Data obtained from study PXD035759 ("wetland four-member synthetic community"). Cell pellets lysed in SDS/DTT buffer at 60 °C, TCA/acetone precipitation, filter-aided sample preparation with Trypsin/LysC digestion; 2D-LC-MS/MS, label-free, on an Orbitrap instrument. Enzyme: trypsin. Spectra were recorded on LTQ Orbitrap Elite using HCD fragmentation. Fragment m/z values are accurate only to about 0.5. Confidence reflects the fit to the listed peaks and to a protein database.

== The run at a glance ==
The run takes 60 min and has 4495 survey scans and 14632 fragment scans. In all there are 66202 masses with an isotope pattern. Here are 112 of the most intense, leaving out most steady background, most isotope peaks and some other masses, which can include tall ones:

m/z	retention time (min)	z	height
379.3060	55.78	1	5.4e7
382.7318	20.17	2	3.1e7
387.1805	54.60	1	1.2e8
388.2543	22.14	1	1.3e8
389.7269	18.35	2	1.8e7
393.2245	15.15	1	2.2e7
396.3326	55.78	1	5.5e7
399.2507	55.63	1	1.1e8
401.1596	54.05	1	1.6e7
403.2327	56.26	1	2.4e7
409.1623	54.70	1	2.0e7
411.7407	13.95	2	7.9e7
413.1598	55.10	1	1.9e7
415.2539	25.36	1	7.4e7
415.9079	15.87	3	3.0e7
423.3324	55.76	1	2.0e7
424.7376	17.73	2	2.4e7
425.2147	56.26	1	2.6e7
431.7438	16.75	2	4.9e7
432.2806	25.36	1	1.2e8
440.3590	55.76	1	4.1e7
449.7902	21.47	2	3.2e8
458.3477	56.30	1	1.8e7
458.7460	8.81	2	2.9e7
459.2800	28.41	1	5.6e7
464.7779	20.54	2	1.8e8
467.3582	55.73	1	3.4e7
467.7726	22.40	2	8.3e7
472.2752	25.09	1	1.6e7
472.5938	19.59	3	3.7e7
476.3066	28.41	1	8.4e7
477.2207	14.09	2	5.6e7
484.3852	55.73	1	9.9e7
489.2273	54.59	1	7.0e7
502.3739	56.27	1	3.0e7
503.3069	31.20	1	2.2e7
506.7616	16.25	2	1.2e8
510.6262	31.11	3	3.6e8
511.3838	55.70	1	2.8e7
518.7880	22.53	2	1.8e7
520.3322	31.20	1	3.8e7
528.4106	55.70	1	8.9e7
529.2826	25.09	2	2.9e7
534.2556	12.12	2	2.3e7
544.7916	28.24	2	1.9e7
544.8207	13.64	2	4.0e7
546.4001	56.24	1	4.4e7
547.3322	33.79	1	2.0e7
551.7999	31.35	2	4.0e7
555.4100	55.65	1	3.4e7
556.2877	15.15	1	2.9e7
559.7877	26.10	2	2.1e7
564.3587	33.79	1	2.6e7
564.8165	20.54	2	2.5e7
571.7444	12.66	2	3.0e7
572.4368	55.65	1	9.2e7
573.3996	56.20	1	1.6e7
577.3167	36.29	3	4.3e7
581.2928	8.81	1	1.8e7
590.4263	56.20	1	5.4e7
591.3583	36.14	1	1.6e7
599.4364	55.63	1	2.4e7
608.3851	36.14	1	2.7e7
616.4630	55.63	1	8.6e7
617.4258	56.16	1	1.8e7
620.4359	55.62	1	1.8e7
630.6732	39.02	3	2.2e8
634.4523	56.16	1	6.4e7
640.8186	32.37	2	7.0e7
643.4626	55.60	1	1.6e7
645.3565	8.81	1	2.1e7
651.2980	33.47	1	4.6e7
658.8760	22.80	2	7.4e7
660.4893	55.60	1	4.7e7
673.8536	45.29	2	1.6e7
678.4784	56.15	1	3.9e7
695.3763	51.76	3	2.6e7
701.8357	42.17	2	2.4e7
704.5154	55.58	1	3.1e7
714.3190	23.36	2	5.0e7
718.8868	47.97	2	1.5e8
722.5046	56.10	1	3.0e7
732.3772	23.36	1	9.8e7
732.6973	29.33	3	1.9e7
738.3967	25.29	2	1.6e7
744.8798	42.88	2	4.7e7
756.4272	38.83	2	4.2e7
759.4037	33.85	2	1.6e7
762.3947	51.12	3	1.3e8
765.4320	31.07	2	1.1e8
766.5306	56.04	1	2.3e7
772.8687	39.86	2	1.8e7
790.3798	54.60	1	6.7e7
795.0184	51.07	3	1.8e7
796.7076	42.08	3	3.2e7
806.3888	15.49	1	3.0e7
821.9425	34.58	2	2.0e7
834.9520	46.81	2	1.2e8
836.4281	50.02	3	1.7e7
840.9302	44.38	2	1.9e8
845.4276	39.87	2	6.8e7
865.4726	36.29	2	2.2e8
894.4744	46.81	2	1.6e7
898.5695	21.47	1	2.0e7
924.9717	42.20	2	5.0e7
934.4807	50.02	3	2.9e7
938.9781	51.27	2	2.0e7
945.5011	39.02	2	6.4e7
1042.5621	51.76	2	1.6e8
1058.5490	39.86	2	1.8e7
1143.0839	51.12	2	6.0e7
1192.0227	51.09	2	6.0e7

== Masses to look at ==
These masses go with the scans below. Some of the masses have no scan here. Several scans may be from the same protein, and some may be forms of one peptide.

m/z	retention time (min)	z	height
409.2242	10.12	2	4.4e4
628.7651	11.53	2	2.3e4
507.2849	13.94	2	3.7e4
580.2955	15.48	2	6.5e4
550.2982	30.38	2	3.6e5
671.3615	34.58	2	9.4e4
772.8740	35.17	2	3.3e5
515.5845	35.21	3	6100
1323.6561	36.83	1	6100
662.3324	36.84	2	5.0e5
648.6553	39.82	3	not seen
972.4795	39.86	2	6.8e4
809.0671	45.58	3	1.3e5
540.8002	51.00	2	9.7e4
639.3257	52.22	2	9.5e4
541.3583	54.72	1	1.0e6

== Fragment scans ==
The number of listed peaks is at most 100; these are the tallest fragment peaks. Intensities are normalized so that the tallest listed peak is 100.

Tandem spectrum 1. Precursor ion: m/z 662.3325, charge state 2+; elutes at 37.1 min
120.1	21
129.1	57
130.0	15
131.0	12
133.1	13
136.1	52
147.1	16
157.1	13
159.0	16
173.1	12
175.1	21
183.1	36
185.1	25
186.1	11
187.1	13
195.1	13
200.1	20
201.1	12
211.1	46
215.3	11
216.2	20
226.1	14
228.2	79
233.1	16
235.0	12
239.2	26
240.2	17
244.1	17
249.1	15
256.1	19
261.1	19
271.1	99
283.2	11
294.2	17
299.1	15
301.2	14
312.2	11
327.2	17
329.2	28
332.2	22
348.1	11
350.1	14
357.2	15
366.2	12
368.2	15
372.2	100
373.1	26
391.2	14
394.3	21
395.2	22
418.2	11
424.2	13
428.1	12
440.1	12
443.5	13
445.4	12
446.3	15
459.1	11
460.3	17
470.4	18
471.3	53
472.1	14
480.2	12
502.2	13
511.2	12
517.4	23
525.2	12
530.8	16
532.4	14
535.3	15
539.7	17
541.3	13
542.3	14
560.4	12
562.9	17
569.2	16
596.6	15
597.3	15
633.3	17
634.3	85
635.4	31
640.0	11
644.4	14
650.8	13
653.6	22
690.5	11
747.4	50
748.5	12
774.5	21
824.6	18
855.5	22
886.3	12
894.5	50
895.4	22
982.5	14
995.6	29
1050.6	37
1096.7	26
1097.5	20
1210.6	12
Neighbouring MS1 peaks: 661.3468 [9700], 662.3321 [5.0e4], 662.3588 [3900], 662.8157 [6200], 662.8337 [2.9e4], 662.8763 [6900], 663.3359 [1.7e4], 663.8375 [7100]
Interpreted peaks: y2 +HD 271.1 | y3 +T 372.2 | y4 +V 471.3 | y5 +Y 634.3 | y6 +I 747.4 | y7 +F 894.5 | y8 +T 995.6 | y9 +T 1096.7 | y10 +N 1210.6 | b2 +LN 228.2 | b3 +T 329.2 | b6 +TFI 690.5 | b2-NH3 211.1 | b3-NH3 312.2 | a2 200.1 | a3 301.2 | parent-H2O++ 653.6 | immonium F 120.1 | immonium Y 136.1 | y3 M+1 373.1 | y4 M+1 472.1 | y5 M+1 635.4 | y6 M+1 748.5 | y7 M+1 895.4 | y9 M+1 1097.5
Interpretation: LNTTFIYVTHD, high, 99%

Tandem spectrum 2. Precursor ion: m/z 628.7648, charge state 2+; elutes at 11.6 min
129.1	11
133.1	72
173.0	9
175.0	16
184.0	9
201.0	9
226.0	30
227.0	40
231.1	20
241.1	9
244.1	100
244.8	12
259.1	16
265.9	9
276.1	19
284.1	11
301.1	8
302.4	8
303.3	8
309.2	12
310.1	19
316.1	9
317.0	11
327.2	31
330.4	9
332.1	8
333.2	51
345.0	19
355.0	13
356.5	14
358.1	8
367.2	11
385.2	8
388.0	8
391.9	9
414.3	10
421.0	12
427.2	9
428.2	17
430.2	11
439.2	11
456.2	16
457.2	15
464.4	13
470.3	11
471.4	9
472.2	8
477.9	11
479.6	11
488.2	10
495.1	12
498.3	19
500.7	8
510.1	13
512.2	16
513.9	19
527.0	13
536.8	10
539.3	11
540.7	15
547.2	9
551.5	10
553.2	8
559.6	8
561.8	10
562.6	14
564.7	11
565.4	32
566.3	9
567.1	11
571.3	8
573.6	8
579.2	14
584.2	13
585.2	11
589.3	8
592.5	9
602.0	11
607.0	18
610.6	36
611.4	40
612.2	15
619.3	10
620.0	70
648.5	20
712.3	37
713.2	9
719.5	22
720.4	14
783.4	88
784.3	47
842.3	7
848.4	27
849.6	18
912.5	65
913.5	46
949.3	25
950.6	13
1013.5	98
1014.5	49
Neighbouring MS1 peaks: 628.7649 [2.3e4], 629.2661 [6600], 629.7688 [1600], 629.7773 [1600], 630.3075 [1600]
Interpreted peaks: y1 +R 175.0 | y2 +T 276.1 | y3 +G 333.2 | y4 +M 464.4 | y5 +T 565.4 | y6 +M(ox) 712.3 | y7 +A 783.4 | y8 +E 912.5 | y9 +T 1013.5 | b2 +DQ 244.1 | b3 +T 345.0 | b2-H2O 226.0 | b2-NH3 227.0 | b3-H2O 327.2 | b4-H2O 456.2 | parent-H2O++ 620.0 | y5 M+1 566.3 | y6 M+1 713.2 | y7 M+1 784.3 | y8 M+1 913.5 | y9 M+1 1014.5
Interpretation: DQTEAM(ox)TMGTR, high, 99%

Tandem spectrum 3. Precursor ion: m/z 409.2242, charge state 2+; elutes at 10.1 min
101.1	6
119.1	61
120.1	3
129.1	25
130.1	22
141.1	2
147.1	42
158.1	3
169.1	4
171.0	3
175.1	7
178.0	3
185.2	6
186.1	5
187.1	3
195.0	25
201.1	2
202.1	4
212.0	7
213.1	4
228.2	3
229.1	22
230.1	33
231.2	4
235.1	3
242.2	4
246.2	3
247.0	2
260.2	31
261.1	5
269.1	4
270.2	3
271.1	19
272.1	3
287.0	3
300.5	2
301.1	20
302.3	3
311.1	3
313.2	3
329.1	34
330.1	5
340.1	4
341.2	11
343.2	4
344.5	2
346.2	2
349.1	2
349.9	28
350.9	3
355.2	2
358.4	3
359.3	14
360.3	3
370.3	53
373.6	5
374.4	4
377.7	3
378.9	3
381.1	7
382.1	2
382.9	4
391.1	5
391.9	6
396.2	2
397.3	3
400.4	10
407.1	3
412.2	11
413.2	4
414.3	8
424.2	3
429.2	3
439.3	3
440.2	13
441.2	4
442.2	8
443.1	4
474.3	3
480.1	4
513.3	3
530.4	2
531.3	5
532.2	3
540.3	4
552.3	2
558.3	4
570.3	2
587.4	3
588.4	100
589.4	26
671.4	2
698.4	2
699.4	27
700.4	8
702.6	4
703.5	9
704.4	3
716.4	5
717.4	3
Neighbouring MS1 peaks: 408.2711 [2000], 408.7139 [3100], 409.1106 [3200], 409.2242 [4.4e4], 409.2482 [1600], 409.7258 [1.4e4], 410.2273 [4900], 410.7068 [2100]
Interpreted peaks: y1 +K 147.1 | y2 +I 260.2 | y3 +V 359.3 | y4 +D 474.3 | y5 +G 531.3 | y6 +G 588.4 | y7 +Q 716.4 | b2 +TQ 230.1 | b6 558.3 | b7 +I 671.4 | y1-H2O 129.1 | y2-H2O 242.2 | y3-H2O 341.2 | y5-H2O 513.3 | y6-H2O 570.3 | y7-H2O 698.4 | y7-NH3 699.4 | y7-H2O++ 349.9 | b3-H2O 269.1 | b5-NH3 442.2 | a2 202.1 | parent-H2O++ 400.4 | y3 M+1 360.3 | y6 M+1 589.4 | y7-NH3 M+1 700.4 | y7 M+1 717.4
Interpretation: TQGGDVIK, high, 99%

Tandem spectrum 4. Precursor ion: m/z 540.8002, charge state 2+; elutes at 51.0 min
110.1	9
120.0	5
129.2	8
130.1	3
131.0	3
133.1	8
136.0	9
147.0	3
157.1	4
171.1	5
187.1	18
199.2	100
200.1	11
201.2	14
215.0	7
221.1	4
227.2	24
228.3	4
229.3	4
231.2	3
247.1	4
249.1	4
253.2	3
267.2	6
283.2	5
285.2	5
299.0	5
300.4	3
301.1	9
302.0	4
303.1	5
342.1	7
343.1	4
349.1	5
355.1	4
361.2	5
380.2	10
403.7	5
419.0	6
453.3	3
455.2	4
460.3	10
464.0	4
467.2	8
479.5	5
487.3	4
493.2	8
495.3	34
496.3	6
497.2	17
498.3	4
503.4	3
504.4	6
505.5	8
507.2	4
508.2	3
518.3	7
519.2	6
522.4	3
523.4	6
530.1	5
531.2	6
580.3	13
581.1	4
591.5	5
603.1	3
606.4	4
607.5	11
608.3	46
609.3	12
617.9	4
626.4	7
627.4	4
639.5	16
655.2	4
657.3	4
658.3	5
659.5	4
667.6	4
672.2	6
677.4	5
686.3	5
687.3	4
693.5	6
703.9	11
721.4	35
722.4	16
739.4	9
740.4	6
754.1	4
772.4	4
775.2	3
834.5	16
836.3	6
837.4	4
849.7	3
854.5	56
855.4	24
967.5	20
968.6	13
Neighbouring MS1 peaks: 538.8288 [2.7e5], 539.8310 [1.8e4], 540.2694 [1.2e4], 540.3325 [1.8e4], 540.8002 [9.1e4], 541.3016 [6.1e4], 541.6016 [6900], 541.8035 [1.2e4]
Interpreted peaks: y2 +LD 247.1 | y4 +HL 497.2 | y5 +E 626.4 | y6 +I 739.4 | y7 +D 854.5 | y8 +L 967.5 | b2 +IL 227.2 | b4 +DI 455.2 | b6 +EH 721.4 | b7 +L 834.5 | y5-H2O 608.3 | a2 199.2 | immonium H 110.1 | y4 M+1 498.3 | y5-H2O M+1 609.3 | y5 M+1 627.4 | b6 M+1 722.4 | y7 M+1 855.4 | y8 M+1 968.6
Interpretation: ILDIEHLLD, high, 99%

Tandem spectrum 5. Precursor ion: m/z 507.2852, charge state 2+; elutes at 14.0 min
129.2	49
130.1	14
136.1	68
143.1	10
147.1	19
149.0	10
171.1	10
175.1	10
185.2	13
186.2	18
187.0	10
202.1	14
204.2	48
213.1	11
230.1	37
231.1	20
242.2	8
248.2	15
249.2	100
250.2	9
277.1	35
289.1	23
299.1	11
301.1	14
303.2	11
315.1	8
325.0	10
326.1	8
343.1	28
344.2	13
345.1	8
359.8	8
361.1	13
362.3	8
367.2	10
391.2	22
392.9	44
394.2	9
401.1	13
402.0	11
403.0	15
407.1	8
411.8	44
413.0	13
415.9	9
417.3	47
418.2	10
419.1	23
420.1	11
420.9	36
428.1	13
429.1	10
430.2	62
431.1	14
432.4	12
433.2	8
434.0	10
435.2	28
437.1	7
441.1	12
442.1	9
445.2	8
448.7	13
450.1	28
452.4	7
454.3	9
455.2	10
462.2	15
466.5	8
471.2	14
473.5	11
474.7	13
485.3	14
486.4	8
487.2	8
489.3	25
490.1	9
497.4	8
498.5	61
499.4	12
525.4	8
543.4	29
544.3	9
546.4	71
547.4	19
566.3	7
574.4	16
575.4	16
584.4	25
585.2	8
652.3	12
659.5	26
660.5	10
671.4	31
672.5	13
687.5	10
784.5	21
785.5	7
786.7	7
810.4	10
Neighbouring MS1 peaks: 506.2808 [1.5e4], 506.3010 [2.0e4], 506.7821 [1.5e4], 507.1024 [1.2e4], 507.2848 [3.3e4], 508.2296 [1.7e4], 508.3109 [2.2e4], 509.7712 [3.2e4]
Interpreted peaks: y1 +K 147.1 | y2 +G 204.2 | y4 +PE 430.2 | y5 +I 543.4 | y6 +K 671.4 | y7 +I 784.5 | y7++ 392.9 | b2 +ND 230.1 | b3 +I 343.1 | b4 +K 471.2 | b5 +I 584.4 | b7 +PE 810.4 | y1-H2O 129.2 | y2-H2O 186.2 | y5-H2O 525.4 | b2-NH3 213.1 | b4-NH3 454.3 | b5-H2O 566.3 | a2 202.1 | parent-H2O++ 498.5 | y4 M+1 431.1 | y5 M+1 544.3 | b5 M+1 585.2 | y6 M+1 672.5 | y7 M+1 785.5
Interpretation: NDIKIPEGK, high, 99%

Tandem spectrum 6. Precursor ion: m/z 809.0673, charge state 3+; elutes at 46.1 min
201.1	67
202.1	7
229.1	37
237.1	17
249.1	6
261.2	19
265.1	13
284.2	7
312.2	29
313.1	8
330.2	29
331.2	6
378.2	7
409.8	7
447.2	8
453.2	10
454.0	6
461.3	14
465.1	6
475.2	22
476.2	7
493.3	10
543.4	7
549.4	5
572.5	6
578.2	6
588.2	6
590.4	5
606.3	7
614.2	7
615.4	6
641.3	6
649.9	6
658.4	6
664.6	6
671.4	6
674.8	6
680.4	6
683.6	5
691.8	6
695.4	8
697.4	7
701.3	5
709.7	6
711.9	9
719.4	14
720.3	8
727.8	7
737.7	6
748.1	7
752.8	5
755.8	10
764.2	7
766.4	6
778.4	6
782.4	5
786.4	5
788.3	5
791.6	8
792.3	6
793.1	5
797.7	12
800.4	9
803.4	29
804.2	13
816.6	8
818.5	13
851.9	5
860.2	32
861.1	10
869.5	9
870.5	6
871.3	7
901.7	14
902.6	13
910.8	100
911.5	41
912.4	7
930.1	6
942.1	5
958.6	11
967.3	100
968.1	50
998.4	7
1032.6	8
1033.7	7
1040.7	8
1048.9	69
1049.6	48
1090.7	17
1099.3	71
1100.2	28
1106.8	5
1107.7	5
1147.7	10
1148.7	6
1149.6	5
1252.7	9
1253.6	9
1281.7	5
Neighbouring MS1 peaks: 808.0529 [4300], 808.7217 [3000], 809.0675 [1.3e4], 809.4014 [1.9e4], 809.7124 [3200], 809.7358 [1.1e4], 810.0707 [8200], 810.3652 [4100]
Interpreted peaks: y2 +NK 261.2 | y4 +SL 461.3 | y5 +E 590.4 | y6 +E 719.4 | y7 +V 818.5 | y9 +TI 1032.6 | y11 +GY 1252.7 | y12++ +H 695.4 | y14++ +QN 816.6 | y15++ +S 860.2 | y16++ +T 910.8 | y17++ +I 967.3 | y18++ +Y 1048.9 | y19++ +T 1099.3 | b2 +DL 229.1 | b3 +T 330.2 | b4 +Y 493.3 | b5 +I 606.3 | b12++ 697.4 | y7-H2O 800.4 | y16-H2O++ 901.7 | b3-H2O 312.2 | b4-H2O 475.2 | a2 201.1 | parent-H2O+++ 803.4 | b4-H2O M+1 476.2 | y6 M+1 720.3 | y11 M+1 1253.6
Interpretation: DLTYITSQNHGYTIVEESLNK, high, 99%

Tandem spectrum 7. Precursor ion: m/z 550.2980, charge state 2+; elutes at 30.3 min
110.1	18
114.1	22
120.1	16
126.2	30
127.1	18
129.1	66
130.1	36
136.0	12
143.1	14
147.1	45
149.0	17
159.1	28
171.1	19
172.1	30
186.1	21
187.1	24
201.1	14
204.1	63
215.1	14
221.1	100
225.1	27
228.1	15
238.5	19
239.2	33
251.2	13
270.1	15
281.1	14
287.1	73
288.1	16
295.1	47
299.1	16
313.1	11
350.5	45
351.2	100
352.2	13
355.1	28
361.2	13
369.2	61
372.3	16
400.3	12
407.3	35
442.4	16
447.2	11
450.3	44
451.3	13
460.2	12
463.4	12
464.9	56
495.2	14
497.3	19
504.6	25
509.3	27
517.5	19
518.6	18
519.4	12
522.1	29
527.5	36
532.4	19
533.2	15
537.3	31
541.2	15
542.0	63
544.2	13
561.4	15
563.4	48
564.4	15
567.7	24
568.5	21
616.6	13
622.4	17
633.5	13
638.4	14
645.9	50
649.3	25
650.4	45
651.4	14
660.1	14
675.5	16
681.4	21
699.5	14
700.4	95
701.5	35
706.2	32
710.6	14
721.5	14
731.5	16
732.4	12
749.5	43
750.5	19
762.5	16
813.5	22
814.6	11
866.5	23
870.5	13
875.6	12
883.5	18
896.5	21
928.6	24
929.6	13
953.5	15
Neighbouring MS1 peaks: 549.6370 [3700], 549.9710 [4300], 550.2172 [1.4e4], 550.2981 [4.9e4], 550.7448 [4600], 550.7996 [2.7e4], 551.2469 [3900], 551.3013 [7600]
Interpreted peaks: y1 +K 147.1 | y2 +G 204.1 | y3 +F 351.2 | y4 +V 450.3 | y5 +L 563.4 | y6 +H 700.4 | y7 +L 813.5 | y7++ 407.3 | y8 +D 928.6 | y8++ 464.9 | b2 +GN 172.1 | b3 +D 287.1 | b4 +L 400.3 | b5 +H 537.3 | b6 +L 650.4 | b7 +V 749.5 | b8 +F 896.5 | b9 +G 953.5 | y1-H2O 129.1 | y2-H2O 186.1 | y2-NH3 187.1 | b3-NH3 270.1 | immonium H 110.1 | immonium F 120.1 | y3 M+1 352.2 | y4 M+1 451.3 | y5 M+1 564.4 | b6 M+1 651.4 | y6 M+1 701.5 | b7 M+1 750.5 | y7 M+1 814.6 | y8 M+1 929.6
Interpretation: GNDLHLVFGK, high, 99%

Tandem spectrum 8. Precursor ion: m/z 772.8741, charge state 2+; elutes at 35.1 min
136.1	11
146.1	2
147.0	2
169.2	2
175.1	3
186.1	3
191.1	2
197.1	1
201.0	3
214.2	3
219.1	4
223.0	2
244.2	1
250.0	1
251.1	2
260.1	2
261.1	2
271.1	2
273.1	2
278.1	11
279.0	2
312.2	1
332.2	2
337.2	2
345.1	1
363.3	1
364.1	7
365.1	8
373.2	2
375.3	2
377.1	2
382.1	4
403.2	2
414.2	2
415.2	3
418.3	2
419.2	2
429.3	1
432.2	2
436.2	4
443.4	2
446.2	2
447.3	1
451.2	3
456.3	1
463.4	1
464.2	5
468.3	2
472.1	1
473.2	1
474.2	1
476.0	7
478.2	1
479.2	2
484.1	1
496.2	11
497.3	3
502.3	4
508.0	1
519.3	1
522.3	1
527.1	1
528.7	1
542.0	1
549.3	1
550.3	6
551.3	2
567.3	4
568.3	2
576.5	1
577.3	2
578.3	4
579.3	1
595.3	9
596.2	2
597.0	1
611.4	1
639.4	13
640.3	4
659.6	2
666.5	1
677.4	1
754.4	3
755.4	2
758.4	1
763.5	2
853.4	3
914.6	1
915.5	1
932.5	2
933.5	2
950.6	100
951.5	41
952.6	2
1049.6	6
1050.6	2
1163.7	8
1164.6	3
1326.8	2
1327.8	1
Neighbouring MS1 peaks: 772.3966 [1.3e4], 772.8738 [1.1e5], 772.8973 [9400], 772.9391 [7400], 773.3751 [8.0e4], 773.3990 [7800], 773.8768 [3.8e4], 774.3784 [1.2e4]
Interpreted peaks: y1 +R 175.1 | y5 639.4 | y6 +D 754.4 | y7 +V 853.4 | y8 +P 950.6 | y8++ 476.0 | y9 +V 1049.6 | y10 +N 1163.7 | b2 +MS 219.1 | b3 +Y 382.1 | b4 +N 496.2 | b5 +V 595.3 | y8-H2O 932.5 | y8-NH3 933.5 | b2-H2O 201.0 | b3-H2O 364.1 | b3-NH3 365.1 | b4-NH3 479.2 | b5-H2O 577.3 | b5-NH3 578.3 | a4 468.3 | a5 567.3 | immonium Y 136.1 | b4 M+1 497.3 | b5-NH3 M+1 579.3 | b5 M+1 596.2 | y5 M+1 640.3 | y8 M+1 951.5 | y9 M+1 1050.6 | y10 M+1 1164.6
Interpretation: MSYNVPVDYTTVR, high, 99%

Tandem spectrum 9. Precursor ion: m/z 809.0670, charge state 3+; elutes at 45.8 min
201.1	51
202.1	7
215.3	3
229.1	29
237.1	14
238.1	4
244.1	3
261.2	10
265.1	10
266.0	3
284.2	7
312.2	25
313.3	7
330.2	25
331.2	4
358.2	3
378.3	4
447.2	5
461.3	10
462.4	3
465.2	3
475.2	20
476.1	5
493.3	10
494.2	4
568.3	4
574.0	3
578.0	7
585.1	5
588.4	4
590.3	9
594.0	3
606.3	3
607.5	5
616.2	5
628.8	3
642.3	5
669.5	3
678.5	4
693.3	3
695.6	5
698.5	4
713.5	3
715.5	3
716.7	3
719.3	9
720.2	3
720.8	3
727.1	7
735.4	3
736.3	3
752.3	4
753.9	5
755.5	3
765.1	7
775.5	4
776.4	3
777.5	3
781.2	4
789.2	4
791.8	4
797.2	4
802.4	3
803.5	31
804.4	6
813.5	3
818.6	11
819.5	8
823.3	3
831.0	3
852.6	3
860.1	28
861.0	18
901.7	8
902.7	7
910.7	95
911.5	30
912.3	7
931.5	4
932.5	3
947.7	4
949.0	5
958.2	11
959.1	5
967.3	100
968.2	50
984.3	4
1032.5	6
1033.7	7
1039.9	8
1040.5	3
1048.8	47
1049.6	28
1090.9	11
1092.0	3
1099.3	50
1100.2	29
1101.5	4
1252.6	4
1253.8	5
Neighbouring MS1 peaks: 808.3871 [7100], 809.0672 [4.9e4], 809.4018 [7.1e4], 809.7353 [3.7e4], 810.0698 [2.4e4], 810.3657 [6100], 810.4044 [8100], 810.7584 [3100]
The same precursor as scan 6 and at about the same time. The peaks in common include that scan's y7, y9, y11, y15++, y16++, y17++, y18++ and y19++.
Interpreted peaks: y2 +NK 261.2 | y4 +SL 461.3 | y5 +E 590.3 | y6 +E 719.3 | y7 +V 818.6 | y8 +I 931.5 | y9 +T 1032.5 | y11 +GY 1252.6 | y15++ 860.1 | y16++ +T 910.7 | y17++ +I 967.3 | y18++ +Y 1048.8 | y19++ +T 1099.3 | b2 +DL 229.1 | b3 +T 330.2 | b4 +Y 493.3 | b5 +I 606.3 | y17-H2O++ 958.2 | b3-H2O 312.2 | b4-H2O 475.2 | a2 201.1 | parent-H2O+++ 803.5 | y4 M+1 462.4 | b4-H2O M+1 476.1 | b4 M+1 494.2 | y6 M+1 720.2
Interpretation: DLTYITSQNHGYTIVEESLNK, high, 99%

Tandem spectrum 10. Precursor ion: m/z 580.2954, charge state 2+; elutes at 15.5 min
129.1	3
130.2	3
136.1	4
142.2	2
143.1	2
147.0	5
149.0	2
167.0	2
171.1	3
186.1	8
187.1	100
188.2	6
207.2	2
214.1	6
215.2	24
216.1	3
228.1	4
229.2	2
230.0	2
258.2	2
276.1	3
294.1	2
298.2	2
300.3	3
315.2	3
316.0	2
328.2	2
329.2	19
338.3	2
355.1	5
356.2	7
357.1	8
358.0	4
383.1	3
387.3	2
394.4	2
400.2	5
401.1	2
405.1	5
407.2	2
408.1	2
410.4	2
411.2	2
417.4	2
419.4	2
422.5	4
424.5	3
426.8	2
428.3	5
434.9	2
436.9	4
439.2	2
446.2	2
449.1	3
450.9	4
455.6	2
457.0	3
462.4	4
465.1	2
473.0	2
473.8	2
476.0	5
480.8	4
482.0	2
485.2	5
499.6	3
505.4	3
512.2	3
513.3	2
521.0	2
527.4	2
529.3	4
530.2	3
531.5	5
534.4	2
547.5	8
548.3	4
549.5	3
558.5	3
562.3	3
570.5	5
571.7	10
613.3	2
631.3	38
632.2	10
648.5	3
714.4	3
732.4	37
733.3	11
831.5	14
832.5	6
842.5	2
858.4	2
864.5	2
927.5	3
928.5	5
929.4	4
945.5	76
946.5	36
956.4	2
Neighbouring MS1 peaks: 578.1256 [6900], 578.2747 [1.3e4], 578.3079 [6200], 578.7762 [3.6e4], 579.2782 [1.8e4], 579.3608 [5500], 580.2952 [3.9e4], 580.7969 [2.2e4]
Interpreted peaks: y2 +EK 276.1 | y5 +PEE 631.3 | y6 +T 732.4 | y7 +V 831.5 | y8 +N 945.5 | b2 +TI 215.2 | b3 +N 329.2 | b4 +V 428.3 | b5 +T 529.3 | y2-H2O 258.2 | y5-H2O 613.3 | y6-H2O 714.4 | y8-H2O 927.5 | b4-NH3 411.2 | a2 187.1 | a4 400.2 | parent-H2O++ 571.7 | y5 M+1 632.2 | y6 M+1 733.3 | y7 M+1 832.5 | y8 M+1 946.5
Interpretation: TINVTPEEEK, high, 99%

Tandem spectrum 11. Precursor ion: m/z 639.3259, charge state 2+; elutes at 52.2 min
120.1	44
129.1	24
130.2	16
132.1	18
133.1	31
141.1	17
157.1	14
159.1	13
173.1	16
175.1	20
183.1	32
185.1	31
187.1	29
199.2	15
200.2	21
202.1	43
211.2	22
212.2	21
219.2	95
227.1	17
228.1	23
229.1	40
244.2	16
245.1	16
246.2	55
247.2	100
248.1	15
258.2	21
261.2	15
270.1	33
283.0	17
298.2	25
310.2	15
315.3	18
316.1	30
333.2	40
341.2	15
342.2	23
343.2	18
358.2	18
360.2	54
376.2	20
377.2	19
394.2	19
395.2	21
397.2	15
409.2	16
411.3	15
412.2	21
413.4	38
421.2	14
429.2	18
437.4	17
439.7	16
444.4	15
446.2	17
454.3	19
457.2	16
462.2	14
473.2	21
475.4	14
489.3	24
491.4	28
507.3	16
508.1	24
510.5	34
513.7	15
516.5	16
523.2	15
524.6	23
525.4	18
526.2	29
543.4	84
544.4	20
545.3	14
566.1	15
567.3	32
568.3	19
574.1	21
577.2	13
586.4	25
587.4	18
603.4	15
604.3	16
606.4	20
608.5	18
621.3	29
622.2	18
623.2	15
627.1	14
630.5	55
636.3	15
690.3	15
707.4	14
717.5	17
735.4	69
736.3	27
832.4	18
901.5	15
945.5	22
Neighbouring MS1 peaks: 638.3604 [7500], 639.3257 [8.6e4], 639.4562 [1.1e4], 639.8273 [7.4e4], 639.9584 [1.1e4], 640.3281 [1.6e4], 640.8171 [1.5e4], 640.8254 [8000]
Interpreted peaks: y1 +L 132.1 | y2 +N 246.2 | y3 +S 333.2 | y4 +L 446.2 | y5 +P 543.4 | b2 +VF 247.2 | b3 +L 360.2 | b4 +M 491.4 | b5 +D 606.4 | b6 +E 735.4 | b7 +P 832.4 | b8 +L 945.5 | y8-NH3 901.5 | b4-H2O 473.2 | a2 219.2 | parent-H2O++ 630.5 | immonium F 120.1 | y5 M+1 544.4 | b6 M+1 736.3
Interpretation: VFLMDEPLSNL, high, 99%

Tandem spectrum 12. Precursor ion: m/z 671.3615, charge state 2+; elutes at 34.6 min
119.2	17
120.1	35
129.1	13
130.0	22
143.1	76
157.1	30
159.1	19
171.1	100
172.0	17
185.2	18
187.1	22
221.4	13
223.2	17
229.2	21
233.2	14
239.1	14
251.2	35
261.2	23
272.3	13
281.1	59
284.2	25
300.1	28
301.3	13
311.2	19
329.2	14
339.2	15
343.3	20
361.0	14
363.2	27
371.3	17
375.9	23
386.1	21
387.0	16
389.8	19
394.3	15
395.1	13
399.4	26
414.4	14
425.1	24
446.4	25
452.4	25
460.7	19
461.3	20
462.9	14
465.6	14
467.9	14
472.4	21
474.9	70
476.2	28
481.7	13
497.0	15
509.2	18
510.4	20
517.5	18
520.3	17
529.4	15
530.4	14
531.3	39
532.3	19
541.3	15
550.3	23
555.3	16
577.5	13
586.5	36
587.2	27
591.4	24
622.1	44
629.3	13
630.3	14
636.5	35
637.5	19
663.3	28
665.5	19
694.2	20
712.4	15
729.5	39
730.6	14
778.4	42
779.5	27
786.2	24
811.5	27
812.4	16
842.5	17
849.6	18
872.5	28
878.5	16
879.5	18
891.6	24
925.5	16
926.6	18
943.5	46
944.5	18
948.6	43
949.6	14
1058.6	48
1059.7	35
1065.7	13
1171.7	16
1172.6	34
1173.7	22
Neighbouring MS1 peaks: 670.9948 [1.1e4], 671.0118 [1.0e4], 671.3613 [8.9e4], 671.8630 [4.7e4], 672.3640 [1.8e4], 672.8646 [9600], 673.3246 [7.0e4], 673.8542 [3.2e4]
Interpreted peaks: y2 +FD 281.1 | y3 +I 394.3 | y4 +H 531.3 | y5 +V 630.3 | y7 +NK 872.5 | y8 +A 943.5 | y9 +D 1058.6 | y10 +I 1171.7 | y10++ 586.5 | y11++ +A 622.1 | b2 +VA 171.1 | b3 +I 284.2 | b4 +D 399.4 | b7 +ANK 712.4 | b8 +V 811.5 | b9 +H 948.6 | b9++ 474.9 | b5-H2O 452.4 | a2 143.1 | a4 371.3 | immonium F 120.1 | b8 M+1 812.4 | y8 M+1 944.5 | b9 M+1 949.6 | y9 M+1 1059.7
Interpretation: VAIDANKVHIFD, high, 99%

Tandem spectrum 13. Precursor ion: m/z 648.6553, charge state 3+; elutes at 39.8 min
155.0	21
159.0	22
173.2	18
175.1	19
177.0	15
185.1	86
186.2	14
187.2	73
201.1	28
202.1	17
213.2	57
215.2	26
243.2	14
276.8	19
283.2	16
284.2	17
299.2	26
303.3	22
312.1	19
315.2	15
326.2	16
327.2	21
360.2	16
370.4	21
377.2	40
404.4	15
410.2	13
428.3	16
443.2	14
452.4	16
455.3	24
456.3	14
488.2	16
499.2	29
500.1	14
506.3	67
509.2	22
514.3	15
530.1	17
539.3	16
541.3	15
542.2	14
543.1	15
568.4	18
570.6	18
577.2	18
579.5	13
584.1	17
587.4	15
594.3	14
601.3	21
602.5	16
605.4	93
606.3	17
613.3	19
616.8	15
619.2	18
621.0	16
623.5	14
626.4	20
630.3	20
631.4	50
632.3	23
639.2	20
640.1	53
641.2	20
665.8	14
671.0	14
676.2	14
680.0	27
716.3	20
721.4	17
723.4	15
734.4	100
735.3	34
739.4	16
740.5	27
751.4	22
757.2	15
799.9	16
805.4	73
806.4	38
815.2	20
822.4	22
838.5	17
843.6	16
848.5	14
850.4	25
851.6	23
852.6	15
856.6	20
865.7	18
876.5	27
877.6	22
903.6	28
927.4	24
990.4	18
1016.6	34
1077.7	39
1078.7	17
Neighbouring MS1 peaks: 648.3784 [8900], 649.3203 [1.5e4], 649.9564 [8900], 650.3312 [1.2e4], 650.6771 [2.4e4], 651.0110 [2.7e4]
Interpreted peaks: y1 +R 175.1 | y3 +AM 377.2 | y4 +E 506.3 | y5 +V 605.4 | y6 +E 734.4 | y7 +A 805.4 | y10 +SNA 1077.7 | b2 +VI 213.2 | b6 739.4 | y3-NH3 360.2 | y5-H2O 587.4 | b6-H2O 721.4 | a2 185.1 | b4 or y10++ 539.3 | y8 or b16-H2O++ 876.5 | y5 M+1 606.3 | y6 M+1 735.3 | y7 M+1 806.4 | y10 M+1 1078.7
Interpretation: VIYYTVQSNAAEVEAMR, high, 99%

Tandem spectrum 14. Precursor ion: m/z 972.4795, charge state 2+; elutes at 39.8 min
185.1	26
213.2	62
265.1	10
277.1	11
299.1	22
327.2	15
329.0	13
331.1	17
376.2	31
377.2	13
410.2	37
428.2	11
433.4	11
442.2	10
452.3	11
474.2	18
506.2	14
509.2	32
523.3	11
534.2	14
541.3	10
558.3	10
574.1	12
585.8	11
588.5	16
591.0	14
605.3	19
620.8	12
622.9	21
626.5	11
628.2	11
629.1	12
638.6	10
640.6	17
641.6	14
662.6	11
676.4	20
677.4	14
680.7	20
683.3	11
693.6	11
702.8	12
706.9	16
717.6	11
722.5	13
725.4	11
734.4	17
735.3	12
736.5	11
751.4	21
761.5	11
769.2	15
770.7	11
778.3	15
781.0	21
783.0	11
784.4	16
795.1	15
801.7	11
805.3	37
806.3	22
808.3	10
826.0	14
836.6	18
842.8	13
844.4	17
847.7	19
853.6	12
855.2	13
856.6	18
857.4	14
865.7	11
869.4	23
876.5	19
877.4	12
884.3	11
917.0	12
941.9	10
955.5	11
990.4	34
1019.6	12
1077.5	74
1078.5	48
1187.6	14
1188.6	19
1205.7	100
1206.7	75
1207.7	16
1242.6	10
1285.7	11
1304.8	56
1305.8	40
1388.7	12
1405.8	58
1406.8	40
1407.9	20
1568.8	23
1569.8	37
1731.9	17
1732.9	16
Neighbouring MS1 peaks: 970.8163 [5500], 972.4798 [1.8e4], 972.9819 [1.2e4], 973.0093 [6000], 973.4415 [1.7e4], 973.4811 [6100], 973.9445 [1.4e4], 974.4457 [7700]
Same neutral mass as scan 13, at another charge and at about the same time. The peaks in common include that scan's b2, y4, y5, y6, y7 and y10.
Interpreted peaks: y4 506.2 | y5 +V 605.3 | y6 +E 734.4 | y7 +A 805.3 | y8 +A 876.5 | y9 +N 990.4 | y10 +S 1077.5 | y11 +Q 1205.7 | y12 +V 1304.8 | y13 +T 1405.8 | y14 +Y 1568.8 | y15 +Y 1731.9 | b2 +VI 213.2 | b3 +Y 376.2 | y11-H2O 1187.6 | y11-NH3 1188.6 | a2 185.1 | y7 M+1 806.3 | y8 M+1 877.4 | y10 M+1 1078.5 | y11 M+1 1206.7 | y12 M+1 1305.8 | y13 M+1 1406.8 | y15 M+1 1732.9
Interpretation: VIYYTVQSNAAEVEAMR, high, 99%

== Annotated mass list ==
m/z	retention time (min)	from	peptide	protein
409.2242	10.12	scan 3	TQGGDVIK	ABC transporter related (B8I8A3)
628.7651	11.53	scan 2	DQTEAM(ox)TMGTR	ABC transporter related (B8I8A3)
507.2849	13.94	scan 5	NDIKIPEGK	ABC transporter related (B8I8A3)
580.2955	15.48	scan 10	TINVTPEEEK	rqcH
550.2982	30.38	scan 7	GNDLHLVFGK	ABC transporter related (B8I8A3)
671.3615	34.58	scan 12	VAIDANKVHIFD	ABC transporter related (B8I8A3)
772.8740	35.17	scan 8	MSYNVPVDYTTVR	rqcH
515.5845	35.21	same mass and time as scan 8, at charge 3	MSYNVPVDYTTVR	rqcH
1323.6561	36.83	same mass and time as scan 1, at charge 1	LNTTFIYVTHD	ABC transporter related (B8I8A3)
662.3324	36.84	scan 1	LNTTFIYVTHD	ABC transporter related (B8I8A3)
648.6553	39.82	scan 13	VIYYTVQSNAAEVEAMR	Phosphonate ABC transporter, periplasmic phosphonate-binding protein, putative (Q72AQ5)
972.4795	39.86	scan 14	VIYYTVQSNAAEVEAMR	Phosphonate ABC transporter, periplasmic phosphonate-binding protein, putative (Q72AQ5)
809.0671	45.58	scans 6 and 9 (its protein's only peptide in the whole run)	DLTYITSQNHGYTIVEESLNK	carA (rests on one peptide)
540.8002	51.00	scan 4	ILDIEHLLD	ABC transporter related (B8I8A3)
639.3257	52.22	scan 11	VFLMDEPLSNL	ABC transporter related (B8I8A3)
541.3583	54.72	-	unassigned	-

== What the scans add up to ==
- Scans 1, 2, 3, 4, 5, 7, 11 and 12: 8 peptides of ABC transporter related (Ccel_2909, B8I8A3). These scans cover residues 121-129, 155-165, 184-204, 251-269 and 344-363 of its 372 residues.
- Scans 8 and 10: 2 peptides of Rqc2 homolog RqcH (rqcH, B8I3G9). These scans cover residues 538-550 and 570-579 of its 592 residues.